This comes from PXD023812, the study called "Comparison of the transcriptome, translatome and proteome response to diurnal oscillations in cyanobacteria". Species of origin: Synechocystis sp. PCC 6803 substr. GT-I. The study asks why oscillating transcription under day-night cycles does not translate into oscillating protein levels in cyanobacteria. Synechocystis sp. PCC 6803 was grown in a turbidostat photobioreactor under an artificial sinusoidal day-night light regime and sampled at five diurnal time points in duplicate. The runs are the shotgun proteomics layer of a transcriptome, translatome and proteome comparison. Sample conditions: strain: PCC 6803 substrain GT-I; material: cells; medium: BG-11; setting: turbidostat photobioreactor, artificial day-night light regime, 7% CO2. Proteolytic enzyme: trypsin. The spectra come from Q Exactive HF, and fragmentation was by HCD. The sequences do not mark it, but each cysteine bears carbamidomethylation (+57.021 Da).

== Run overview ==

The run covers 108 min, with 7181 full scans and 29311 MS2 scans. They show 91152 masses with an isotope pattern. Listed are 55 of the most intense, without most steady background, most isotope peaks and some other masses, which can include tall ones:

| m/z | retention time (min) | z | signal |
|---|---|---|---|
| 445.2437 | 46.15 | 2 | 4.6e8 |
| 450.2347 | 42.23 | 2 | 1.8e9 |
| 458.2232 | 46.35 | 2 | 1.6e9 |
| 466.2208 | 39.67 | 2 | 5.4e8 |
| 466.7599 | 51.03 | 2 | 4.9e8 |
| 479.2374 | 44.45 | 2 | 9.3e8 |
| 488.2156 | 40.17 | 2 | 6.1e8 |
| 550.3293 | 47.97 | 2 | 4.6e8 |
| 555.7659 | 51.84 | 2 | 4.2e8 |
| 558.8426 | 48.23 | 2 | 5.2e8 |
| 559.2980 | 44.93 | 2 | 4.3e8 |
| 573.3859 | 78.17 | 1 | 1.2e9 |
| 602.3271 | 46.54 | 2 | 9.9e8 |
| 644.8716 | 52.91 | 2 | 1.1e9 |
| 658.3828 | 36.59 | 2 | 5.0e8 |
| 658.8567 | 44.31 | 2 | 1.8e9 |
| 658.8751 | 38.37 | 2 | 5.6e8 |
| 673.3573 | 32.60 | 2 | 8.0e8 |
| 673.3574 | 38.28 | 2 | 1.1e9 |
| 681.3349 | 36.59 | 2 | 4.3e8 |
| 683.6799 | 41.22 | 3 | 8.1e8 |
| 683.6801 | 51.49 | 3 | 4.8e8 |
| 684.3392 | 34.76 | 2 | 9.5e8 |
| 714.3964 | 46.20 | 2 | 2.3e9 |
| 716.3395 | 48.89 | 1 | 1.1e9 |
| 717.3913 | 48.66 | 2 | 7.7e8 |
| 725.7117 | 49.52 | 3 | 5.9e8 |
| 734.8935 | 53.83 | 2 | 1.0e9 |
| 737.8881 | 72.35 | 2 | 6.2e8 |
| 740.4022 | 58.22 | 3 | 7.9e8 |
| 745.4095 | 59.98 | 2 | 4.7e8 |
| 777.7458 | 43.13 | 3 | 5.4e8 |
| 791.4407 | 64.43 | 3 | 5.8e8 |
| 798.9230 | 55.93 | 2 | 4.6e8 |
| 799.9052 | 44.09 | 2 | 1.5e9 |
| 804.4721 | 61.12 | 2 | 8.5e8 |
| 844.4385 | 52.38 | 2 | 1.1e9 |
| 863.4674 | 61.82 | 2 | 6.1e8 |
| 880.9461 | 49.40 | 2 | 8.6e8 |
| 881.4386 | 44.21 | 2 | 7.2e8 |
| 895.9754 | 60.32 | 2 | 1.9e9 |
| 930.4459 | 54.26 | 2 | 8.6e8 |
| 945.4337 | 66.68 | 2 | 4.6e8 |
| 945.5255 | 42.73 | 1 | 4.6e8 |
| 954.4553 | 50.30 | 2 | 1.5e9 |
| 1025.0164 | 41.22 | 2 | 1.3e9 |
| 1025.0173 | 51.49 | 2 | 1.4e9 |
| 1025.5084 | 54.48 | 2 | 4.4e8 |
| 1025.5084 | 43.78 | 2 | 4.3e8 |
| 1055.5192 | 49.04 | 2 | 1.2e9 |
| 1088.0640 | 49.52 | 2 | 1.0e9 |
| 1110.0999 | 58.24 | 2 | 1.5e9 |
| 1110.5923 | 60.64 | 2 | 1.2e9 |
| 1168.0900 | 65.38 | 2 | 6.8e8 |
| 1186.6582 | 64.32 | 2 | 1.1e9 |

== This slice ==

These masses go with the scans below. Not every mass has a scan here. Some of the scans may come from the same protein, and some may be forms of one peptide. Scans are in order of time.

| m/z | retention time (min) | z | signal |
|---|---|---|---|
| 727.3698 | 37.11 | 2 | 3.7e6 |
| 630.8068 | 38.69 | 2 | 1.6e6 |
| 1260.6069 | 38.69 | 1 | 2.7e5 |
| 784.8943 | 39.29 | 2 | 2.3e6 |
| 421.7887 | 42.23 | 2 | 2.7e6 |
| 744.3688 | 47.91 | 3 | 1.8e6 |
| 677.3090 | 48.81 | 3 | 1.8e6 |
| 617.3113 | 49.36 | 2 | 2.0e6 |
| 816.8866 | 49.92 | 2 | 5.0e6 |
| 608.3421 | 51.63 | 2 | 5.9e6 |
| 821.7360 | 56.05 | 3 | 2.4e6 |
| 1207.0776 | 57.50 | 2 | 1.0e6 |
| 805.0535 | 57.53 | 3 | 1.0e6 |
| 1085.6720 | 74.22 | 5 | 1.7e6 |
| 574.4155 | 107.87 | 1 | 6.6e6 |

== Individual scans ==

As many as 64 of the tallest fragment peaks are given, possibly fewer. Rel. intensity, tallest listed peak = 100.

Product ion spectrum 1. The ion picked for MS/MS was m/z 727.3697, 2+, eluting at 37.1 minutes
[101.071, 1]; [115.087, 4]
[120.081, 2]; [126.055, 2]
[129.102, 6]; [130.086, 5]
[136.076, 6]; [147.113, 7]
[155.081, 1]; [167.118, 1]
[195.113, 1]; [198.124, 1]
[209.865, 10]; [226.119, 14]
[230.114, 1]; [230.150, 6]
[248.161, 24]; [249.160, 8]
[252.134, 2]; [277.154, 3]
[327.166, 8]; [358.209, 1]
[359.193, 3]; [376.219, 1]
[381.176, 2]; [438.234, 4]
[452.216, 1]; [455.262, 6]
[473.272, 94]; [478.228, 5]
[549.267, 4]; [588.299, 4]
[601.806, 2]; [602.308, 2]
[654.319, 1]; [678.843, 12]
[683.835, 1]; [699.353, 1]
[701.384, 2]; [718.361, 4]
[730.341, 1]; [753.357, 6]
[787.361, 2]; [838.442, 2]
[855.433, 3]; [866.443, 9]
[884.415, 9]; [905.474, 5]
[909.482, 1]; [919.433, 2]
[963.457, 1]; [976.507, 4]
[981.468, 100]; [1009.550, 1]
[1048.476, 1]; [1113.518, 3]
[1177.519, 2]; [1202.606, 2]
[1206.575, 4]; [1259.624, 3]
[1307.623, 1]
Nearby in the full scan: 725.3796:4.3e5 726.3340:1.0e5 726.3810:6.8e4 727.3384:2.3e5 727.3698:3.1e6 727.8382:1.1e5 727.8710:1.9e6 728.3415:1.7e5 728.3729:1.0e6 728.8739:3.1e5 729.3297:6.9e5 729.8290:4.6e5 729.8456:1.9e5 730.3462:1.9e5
Top candidate: PPGPEAGFIDPQTK
ID confidence: very high, 99%
Source protein: Putative thylakoid lumen peptidyl-prolyl cis-trans isomerase sll0408 (sll0408, Q55118)
Identified fragments:
- immonium Q, 101.071
- immonium F, 120.081
- y1-H2O, 129.102
- y1-NH3, 130.086
- y1, 147.113
- internal-PG, 155.081
- a2, 167.118
- b2, 195.113
- internal-PQ-CO, 198.124
- internal-PQ, 226.119
- internal-QT, 230.114
- y2-H2O, 230.150
- y2, 248.161
- b3, 252.134
- internal-PQT, 327.166
- y3-H2O, 358.209
- y3-NH3, 359.193
- y3, 376.219
- internal-PGPE, 381.176
- internal-PGPEA, 452.216
- y4-H2O, 455.262
- y4, 473.272
- b5, 478.228
- b6, 549.267
- y5, 588.299
- y11 2+, 601.806
- y11 2+ 13C, 602.308
- y13 2+, 678.843
- y6, 701.384
- prec-H2O 2+, 718.361
- b8, 753.357
- a9, 838.442
- b9, 866.443
- y8, 905.474
- b10-H2O, 963.457
- y9, 976.507
- b10, 981.468
- y11, 1202.606
- b12, 1206.575
- y12, 1259.624
- b13, 1307.623

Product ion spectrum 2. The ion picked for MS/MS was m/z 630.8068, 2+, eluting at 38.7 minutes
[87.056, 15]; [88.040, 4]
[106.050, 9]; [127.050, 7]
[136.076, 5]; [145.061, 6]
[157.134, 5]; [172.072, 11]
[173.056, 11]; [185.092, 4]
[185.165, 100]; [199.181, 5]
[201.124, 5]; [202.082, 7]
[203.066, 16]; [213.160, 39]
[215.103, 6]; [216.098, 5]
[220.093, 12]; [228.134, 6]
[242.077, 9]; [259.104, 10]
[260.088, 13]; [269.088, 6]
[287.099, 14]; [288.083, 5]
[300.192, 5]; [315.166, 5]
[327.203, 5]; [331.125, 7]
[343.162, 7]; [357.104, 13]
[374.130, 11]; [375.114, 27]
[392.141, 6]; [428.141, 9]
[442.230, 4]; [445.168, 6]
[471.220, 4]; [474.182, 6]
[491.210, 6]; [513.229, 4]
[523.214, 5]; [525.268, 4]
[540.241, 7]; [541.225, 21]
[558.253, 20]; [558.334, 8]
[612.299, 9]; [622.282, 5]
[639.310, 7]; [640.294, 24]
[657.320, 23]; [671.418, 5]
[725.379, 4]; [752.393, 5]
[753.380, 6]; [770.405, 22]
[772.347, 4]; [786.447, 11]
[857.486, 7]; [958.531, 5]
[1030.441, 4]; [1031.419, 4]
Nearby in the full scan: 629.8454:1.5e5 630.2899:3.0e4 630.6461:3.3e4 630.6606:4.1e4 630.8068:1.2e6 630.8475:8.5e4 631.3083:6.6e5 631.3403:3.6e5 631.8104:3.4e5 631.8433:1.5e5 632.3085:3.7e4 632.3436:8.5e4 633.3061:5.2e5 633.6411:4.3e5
Top candidate: VISGADNLVN[Deamidated]GNS
ID confidence: high, 95%
Source protein: Putative thylakoid lumen peptidyl-prolyl cis-trans isomerase sll0408 (sll0408, Q55118)
Identified fragments:
- immonium N, 87.056
- y1-H2O, 88.040
- y1, 106.050
- internal-SG-H2O, 127.050
- internal-SG, 145.061
- internal-GN, 172.072
- internal-N[Deamidated]G, 173.056
- a2, 185.165
- internal-IS, 201.124
- y2-H2O, 202.082
- y2-NH3, 203.066
- b2, 213.160
- internal-VN[Deamidated], 215.103
- internal-SGA, 216.098
- y2, 220.093
- internal-NL, 228.134
- y3-H2O, 259.104
- y3-NH3, 260.088
- internal-N[Deamidated]GN, 287.099
- b3, 300.192
- internal-NLV, 327.203
- internal-SGAD, 331.125
- internal-DNL, 343.162
- y4-H2O, 374.130
- y4-NH3, 375.114
- y4, 392.141
- internal-DNLV, 442.230
- y5-NH3, 474.182
- y5, 491.210
- b6-H2O, 525.268
- b7-H2O, 639.310
- b7-NH3, 640.294
- b7, 657.320
- b8-H2O, 752.393
- b8-NH3, 753.380
- b8, 770.405
- y11-H2O, 1030.441
- y11-NH3, 1031.419

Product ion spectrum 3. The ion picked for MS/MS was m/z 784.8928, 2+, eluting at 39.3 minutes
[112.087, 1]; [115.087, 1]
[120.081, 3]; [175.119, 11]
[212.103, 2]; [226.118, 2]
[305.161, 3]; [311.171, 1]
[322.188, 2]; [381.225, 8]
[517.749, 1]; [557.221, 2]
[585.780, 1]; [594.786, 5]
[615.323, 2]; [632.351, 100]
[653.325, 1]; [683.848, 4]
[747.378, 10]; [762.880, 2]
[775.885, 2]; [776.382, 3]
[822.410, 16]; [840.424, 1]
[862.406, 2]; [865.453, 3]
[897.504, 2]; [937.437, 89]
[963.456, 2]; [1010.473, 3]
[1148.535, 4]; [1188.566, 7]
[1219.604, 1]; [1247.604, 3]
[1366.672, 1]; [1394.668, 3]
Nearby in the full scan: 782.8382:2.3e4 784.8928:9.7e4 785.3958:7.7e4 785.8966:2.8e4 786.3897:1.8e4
Top candidate: [Gln->pyro-Glu]-QLRPQTDDPNVFR
ID confidence: very high, 99%
Source protein: Serine/threonine-protein kinase B (spkB, P74297)
Identified fragments:
- immonium R-NH3, 112.087
- immonium F, 120.081
- y1, 175.119
- internal-PN, 212.103
- internal-PQ, 226.118
- y2-NH3, 305.161
- internal-PNV, 311.171
- y2, 322.188
- b3, 381.225
- b9 2+, 517.749
- internal-PQTDD, 557.221
- y10-H2O 2+, 585.780
- y10 2+, 594.786
- y5-NH3, 615.323
- y5, 632.351
- y6, 747.378
- prec-H2O 2+, 775.885
- prec-NH3 2+, 776.382
- b7, 822.410
- y7, 862.406
- b8, 937.437
- y8, 963.456
- b10, 1148.535
- y10, 1188.566
- a11, 1219.604
- b11, 1247.604
- a12, 1366.672
- b12, 1394.668

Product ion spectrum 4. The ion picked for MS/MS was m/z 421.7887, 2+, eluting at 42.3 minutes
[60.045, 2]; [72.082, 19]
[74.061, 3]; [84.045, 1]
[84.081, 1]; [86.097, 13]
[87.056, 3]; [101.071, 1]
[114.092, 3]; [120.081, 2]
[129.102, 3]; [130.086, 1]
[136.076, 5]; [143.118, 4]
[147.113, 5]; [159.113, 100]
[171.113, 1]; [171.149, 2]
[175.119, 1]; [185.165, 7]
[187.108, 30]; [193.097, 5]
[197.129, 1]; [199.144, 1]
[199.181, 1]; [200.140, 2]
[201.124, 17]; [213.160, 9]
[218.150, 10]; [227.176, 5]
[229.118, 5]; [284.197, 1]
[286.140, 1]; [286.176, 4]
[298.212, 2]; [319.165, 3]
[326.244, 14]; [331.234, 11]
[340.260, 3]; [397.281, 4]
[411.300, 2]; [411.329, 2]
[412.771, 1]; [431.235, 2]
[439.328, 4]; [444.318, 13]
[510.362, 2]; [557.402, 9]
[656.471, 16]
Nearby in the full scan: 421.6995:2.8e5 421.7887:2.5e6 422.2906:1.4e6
Top candidate: SVVILLAK
ID confidence: very high, 99%
Source protein: Glycogen operon protein GlgX (glgX, P73608)
Identified fragments:
- a1, 60.045
- immonium V, 72.082
- immonium K-NH3, 84.081
- immonium L/I, 86.097
- y1-H2O, 129.102
- y1-NH3, 130.086
- y1, 147.113
- a2, 159.113
- internal-VV-CO, 171.149
- internal-VI-CO, 185.165
- b2, 187.108
- internal-VV, 199.144
- internal-IL-CO, 199.181
- y2-H2O, 200.140
- y2-NH3, 201.124
- internal-VI, 213.160
- y2, 218.150
- internal-IL, 227.176
- b3, 286.176
- internal-LLA, 298.212
- internal-VIL, 326.244
- y3, 331.234
- internal-ILL, 340.260
- internal-ILLA, 411.300
- internal-VILL, 439.328
- y4, 444.318
- y5, 557.402
- y6, 656.471

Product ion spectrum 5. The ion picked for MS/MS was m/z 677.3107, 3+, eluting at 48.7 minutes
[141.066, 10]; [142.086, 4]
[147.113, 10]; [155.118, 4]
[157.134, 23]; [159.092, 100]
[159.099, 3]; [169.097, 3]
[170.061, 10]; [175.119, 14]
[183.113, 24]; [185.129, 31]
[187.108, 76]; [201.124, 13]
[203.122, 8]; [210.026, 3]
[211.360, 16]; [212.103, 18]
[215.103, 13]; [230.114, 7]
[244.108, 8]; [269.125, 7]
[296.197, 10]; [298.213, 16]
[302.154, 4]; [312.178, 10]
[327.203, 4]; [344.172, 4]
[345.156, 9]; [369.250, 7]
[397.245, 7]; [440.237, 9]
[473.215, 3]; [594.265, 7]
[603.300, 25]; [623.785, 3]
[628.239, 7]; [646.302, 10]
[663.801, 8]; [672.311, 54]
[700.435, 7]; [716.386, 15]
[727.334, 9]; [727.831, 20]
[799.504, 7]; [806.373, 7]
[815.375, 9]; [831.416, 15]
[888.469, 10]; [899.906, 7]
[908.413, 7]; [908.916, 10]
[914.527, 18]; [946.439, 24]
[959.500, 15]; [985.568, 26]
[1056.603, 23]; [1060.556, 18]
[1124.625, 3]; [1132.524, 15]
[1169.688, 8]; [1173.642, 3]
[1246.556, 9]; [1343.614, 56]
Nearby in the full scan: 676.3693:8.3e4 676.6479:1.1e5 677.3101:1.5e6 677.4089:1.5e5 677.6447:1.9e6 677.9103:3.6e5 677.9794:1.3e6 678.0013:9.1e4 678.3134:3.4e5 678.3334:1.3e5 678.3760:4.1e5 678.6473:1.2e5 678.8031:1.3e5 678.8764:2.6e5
Top candidate: DVWGTQPNWDDIYQHR
ID confidence: very high, 99%
Source protein: Glycogen operon protein GlgX (glgX, P73608)
Identified fragments:
- immonium W, 159.092
- y1, 175.119
- a2, 187.108
- internal-PN, 212.103
- b2, 215.103
- internal-TQ, 230.114
- internal-WG, 244.108
- y4 2+, 302.154
- y2, 312.178
- internal-WGT, 345.156
- y3, 440.237
- internal-WGTQ, 473.215
- y4, 603.300
- y9 2+, 623.785
- internal-PNWDD, 628.239
- y10-NH3 2+, 663.801
- y10 2+, 672.311
- y5, 716.386
- y11-H2O 2+, 727.334
- y11-NH3 2+, 727.831
- y13-H2O 2+, 806.373
- y13 2+, 815.375
- y6, 831.416
- y14-NH3 2+, 899.906
- y14 2+, 908.413
- y14 2+ 13C, 908.916
- y7, 946.439
- y8, 1132.524
- y9, 1246.556
- y10, 1343.614

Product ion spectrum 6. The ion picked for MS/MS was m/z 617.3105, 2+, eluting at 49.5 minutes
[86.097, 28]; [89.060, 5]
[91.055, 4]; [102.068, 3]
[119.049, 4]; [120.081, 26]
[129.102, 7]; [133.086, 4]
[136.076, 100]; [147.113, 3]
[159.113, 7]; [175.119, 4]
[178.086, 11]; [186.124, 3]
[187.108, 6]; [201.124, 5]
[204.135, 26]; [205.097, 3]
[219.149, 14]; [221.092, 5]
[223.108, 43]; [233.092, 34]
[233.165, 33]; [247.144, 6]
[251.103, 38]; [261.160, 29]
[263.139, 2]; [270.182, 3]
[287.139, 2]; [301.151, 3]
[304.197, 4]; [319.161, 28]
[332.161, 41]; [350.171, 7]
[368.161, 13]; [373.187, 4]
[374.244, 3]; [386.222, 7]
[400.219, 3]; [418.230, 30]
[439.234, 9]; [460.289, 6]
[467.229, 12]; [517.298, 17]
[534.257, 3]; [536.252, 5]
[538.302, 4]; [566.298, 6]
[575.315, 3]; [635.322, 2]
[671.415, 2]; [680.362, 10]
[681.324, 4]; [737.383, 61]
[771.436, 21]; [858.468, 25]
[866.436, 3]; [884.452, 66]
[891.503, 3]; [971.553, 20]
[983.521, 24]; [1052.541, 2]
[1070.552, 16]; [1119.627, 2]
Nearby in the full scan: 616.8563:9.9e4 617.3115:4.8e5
Top candidate: YSVFGYVVDGK
ID confidence: very high, 99%
Source protein: Putative thylakoid lumen peptidyl-prolyl cis-trans isomerase sll0408 (sll0408, Q55118)
Identified fragments:
- immonium F, 120.081
- y1-H2O, 129.102
- immonium Y, 136.076
- y1, 147.113
- y2-H2O, 186.124
- y2-NH3, 187.108
- y2, 204.135
- internal-FG, 205.097
- internal-VF-CO, 219.149
- internal-GY, 221.092
- a2, 223.108
- b2-H2O, 233.092
- internal-VF, 247.144
- b2, 251.103
- internal-YV, 263.139
- y3-H2O, 301.151
- y3, 319.161
- b3-H2O, 332.161
- b3, 350.171
- internal-FGY, 368.161
- y4-H2O, 400.219
- y4, 418.230
- internal-VFGY, 467.229
- y5, 517.298
- b5-H2O, 536.252
- y6, 680.362
- y7, 737.383
- y8-H2O, 866.436
- y8, 884.452
- y9, 983.521
- y10-H2O, 1052.541
- y10, 1070.552
Probably co-isolated: IFISPVDSVVR (2+), giving y1 175.119, b2 261.160, b3 374.244, y4 460.289, y5 575.315, y7 771.436, y8 858.468, y9 971.553

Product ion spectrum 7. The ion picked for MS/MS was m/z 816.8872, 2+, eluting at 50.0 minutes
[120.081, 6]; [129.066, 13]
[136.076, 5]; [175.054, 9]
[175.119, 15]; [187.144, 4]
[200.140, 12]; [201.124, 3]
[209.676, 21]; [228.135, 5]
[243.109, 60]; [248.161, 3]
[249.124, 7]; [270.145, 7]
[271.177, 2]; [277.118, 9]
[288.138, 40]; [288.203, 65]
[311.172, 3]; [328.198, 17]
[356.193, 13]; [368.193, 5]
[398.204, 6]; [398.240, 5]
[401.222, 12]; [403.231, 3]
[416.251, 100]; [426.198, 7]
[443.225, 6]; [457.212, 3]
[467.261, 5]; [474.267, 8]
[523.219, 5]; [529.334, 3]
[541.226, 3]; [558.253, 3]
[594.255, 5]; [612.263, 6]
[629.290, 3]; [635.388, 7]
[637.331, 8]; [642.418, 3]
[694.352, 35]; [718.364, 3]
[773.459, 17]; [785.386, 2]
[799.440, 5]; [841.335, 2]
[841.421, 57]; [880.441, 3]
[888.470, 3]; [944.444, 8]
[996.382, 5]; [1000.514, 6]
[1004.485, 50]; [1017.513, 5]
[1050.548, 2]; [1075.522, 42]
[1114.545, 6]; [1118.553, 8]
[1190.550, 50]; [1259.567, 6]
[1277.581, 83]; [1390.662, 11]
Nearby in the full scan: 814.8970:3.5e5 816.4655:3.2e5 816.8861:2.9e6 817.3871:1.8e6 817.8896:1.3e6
Top candidate: GANLSDAYFGYADLR
ID confidence: very high, 99%
Source protein: Serine/threonine-protein kinase B (spkB, P74297)
Identified fragments:
- immonium F, 120.081
- b2, 129.066
- immonium Y, 136.076
- y1, 175.119
- internal-NL-CO, 200.140
- internal-LS, 201.124
- internal-NL, 228.135
- b3, 243.109
- y2-NH3, 271.177
- y2, 288.203
- a4, 328.198
- b4, 356.193
- y3, 403.231
- b5-NH3, 426.198
- b5, 443.225
- y4, 474.267
- b6-NH3, 541.226
- b6, 558.253
- b7-NH3, 612.263
- b7, 629.290
- y5, 637.331
- y6, 694.352
- y7, 841.421
- y8, 1004.485
- y9, 1075.522
- y10, 1190.550
- y11-H2O, 1259.567
- y11, 1277.581
- y12, 1390.662

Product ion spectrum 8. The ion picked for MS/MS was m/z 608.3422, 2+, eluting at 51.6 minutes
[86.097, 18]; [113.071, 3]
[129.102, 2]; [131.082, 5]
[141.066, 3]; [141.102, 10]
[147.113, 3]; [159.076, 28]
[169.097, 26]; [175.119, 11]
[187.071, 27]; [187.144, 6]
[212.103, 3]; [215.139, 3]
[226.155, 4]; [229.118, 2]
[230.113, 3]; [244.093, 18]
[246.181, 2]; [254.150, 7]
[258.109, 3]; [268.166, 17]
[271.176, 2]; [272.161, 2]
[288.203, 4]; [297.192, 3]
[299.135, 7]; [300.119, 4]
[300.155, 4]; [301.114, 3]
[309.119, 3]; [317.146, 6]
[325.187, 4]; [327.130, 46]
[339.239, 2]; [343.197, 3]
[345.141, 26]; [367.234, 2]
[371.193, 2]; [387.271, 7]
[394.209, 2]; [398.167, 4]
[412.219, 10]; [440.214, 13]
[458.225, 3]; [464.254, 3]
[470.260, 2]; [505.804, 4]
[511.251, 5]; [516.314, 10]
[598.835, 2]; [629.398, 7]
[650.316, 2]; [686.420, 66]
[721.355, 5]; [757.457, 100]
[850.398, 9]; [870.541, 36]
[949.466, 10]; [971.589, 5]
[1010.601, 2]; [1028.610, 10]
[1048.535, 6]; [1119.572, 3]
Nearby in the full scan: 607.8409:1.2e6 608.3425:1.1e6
Top candidate: none found

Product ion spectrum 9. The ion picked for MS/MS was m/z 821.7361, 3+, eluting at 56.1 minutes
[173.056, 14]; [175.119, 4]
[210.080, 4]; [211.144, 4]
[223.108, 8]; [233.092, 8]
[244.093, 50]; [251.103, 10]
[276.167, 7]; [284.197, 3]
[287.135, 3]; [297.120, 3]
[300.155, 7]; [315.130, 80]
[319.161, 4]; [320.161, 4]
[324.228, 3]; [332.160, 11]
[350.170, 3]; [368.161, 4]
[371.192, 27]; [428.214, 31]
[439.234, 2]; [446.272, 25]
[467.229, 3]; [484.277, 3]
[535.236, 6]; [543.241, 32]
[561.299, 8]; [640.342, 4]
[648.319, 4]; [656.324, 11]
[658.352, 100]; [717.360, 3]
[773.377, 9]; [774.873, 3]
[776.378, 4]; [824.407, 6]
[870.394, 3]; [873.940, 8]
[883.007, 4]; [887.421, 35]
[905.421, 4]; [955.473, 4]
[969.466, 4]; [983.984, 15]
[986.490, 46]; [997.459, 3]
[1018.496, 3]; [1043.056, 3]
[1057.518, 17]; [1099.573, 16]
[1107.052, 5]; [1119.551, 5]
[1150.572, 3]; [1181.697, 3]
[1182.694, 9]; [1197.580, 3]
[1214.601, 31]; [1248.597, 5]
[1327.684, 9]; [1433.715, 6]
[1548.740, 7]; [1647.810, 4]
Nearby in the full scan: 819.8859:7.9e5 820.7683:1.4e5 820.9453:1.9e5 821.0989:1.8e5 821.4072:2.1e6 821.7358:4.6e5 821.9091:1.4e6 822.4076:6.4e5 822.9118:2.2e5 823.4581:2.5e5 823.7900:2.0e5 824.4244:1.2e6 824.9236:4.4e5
Against scan 6, the neutral mass is about 1229.58 Da heavier. Shared peaks include that scan's b2 and b3. Moved by the same mass: that scan's y2 to 1433.715 (y13 here), y3 to 1548.740 (y14 here), y4 to 1647.810 (y15 here).
Top candidate: YSVFGYVVDGKETLEQLSEGDK
ID confidence: very high, 99%
Source protein: Putative thylakoid lumen peptidyl-prolyl cis-trans isomerase sll0408 (sll0408, Q55118)
Identified fragments:
- a2, 223.108
- b2-H2O, 233.092
- b2, 251.103
- y3, 319.161
- internal-GYV, 320.161
- b3-H2O, 332.160
- b3, 350.170
- internal-FGY, 368.161
- internal-LEQ, 371.192
- internal-VFGY, 467.229
- internal-LEQL, 484.277
- y5, 535.236
- y6, 648.319
- y13 2+, 717.360
- y14 2+, 774.873
- y7, 776.378
- y15 2+, 824.407
- y16 2+, 873.940
- y8, 905.421
- y17 2+, 955.473
- y18 2+, 983.984
- y9, 1018.496
- y19 2+, 1057.518
- y20 2+, 1107.052
- y10, 1119.551
- y21 2+, 1150.572
- y11, 1248.597
- y13, 1433.715
- y14, 1548.740
- y15, 1647.810

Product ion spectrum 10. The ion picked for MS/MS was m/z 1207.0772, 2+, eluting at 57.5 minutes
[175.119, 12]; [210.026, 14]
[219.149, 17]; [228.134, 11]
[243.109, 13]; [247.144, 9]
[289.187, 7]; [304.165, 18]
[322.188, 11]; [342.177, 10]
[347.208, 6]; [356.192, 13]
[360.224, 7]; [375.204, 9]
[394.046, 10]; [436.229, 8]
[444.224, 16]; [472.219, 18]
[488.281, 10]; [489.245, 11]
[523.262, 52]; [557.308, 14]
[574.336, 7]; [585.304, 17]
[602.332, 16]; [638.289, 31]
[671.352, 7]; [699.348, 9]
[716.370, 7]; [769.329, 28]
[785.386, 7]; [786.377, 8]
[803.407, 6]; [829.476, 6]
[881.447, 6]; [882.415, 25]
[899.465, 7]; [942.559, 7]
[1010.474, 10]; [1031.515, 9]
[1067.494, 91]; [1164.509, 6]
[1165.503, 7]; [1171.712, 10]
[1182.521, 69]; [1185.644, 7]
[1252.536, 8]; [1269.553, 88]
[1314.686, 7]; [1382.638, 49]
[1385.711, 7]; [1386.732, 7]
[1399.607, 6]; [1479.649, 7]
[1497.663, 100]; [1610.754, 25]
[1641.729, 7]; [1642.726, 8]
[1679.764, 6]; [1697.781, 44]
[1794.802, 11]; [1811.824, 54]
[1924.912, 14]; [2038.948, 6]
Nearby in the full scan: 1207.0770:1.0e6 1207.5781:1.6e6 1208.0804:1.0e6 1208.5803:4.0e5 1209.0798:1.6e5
Top candidate: FVGANLNSIDLSN[Deamidated]GQLMDSNFR
ID confidence: very high, 99%
Source protein: Slr0719 protein (slr0719, Q55201)
Identified fragments:
- y1, 175.119
- a2, 219.149
- internal-NL, 228.134
- internal-GAN, 243.109
- b2, 247.144
- b3, 304.165
- y2, 322.188
- internal-NLN, 342.177
- a4, 347.208
- internal-GANL, 356.192
- b4, 375.204
- y3, 436.229
- b5-NH3, 472.219
- b5, 489.245
- y4, 523.262
- a6, 574.336
- b6-NH3, 585.304
- b6, 602.332
- y5, 638.289
- b7-NH3, 699.348
- b7, 716.370
- y6, 769.329
- b8-NH3, 786.377
- b8, 803.407
- y7, 882.415
- b9-NH3, 899.465
- y8, 1010.474
- b10, 1031.515
- y9, 1067.494
- y10-H2O, 1164.509
- y10-NH3, 1165.503
- y10, 1182.521
- y11-NH3, 1252.536
- y11, 1269.553
- y12, 1382.638
- y13-H2O, 1479.649
- y13, 1497.663
- y14, 1610.754
- y15-H2O, 1679.764
- y15, 1697.781
- y16-NH3, 1794.802
- y16, 1811.824
- y17, 1924.912
- y18, 2038.948

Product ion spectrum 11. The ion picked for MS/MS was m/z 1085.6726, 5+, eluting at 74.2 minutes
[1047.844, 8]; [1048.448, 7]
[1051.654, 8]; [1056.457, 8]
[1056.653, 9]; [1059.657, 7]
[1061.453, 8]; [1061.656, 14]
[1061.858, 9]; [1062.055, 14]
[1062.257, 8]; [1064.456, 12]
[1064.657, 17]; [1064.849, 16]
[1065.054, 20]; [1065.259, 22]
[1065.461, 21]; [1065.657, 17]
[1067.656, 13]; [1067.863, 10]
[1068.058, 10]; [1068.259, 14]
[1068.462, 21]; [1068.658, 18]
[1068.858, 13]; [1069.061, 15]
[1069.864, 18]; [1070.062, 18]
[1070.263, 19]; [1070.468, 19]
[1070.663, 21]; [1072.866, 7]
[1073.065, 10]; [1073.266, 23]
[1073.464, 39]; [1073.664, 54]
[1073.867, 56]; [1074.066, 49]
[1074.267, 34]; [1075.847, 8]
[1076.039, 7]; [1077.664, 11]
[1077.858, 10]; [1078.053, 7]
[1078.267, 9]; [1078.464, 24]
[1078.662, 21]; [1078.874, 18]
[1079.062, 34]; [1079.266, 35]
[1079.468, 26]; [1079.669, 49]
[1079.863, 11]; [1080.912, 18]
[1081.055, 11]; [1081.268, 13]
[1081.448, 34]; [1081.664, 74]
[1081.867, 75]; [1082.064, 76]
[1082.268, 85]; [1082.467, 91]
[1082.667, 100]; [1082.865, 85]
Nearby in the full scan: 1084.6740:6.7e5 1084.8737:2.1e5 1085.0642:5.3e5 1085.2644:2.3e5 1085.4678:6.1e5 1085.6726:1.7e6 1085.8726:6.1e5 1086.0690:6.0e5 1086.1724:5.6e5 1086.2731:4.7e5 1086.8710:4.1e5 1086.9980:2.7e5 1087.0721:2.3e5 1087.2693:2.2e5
Top candidate: no reliable match

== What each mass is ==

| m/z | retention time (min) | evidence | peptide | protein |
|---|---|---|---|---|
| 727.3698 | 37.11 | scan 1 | PPGPEAGFIDPQTK | sll0408 |
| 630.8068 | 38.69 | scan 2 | VISGADNLVN[Deamidated]GNS | sll0408 |
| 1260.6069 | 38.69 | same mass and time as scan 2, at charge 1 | VISGADNLVN[Deamidated]GNS | sll0408 |
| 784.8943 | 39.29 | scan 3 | [Gln->pyro-Glu]-QLRPQTDDPNVFR | spkB |
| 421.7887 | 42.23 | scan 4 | SVVILLAK | glgX |
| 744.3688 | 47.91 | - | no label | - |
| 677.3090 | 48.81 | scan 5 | DVWGTQPNWDDIYQHR | glgX |
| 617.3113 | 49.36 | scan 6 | YSVFGYVVDGK | sll0408 |
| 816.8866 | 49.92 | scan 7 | GANLSDAYFGYADLR | spkB |
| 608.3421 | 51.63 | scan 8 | no label | - |
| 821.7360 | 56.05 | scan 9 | YSVFGYVVDGKETLEQLSEGDK | sll0408 |
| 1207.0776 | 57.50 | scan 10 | FVGANLNSIDLSN[Deamidated]GQLMDSNFR | Slr0719 protein (Q55201) |
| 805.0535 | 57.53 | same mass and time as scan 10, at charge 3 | FVGANLNSIDLSN[Deamidated]GQLMDSNFR | Slr0719 protein (Q55201) |
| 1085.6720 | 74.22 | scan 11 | no label | - |
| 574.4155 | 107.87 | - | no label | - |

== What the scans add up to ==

- Scans 1, 2, 6 and 9: 4 peptides of Putative thylakoid lumen peptidyl-prolyl cis-trans isomerase sll0408 (sll0408, Q55118). These scans cover residues 247-260, 340-361 and 367-379 of its 379 residues.
- Scans 3 and 7: 2 peptides of Serine/threonine-protein kinase B (spkB, P74297). These scans cover residues 66-78 and 503-517 of its 574 residues.
- Scans 4 and 5: 2 peptides of Glycogen operon protein GlgX (glgX, P73608). These scans cover residues 122-137 and 700-707 of its 707 residues.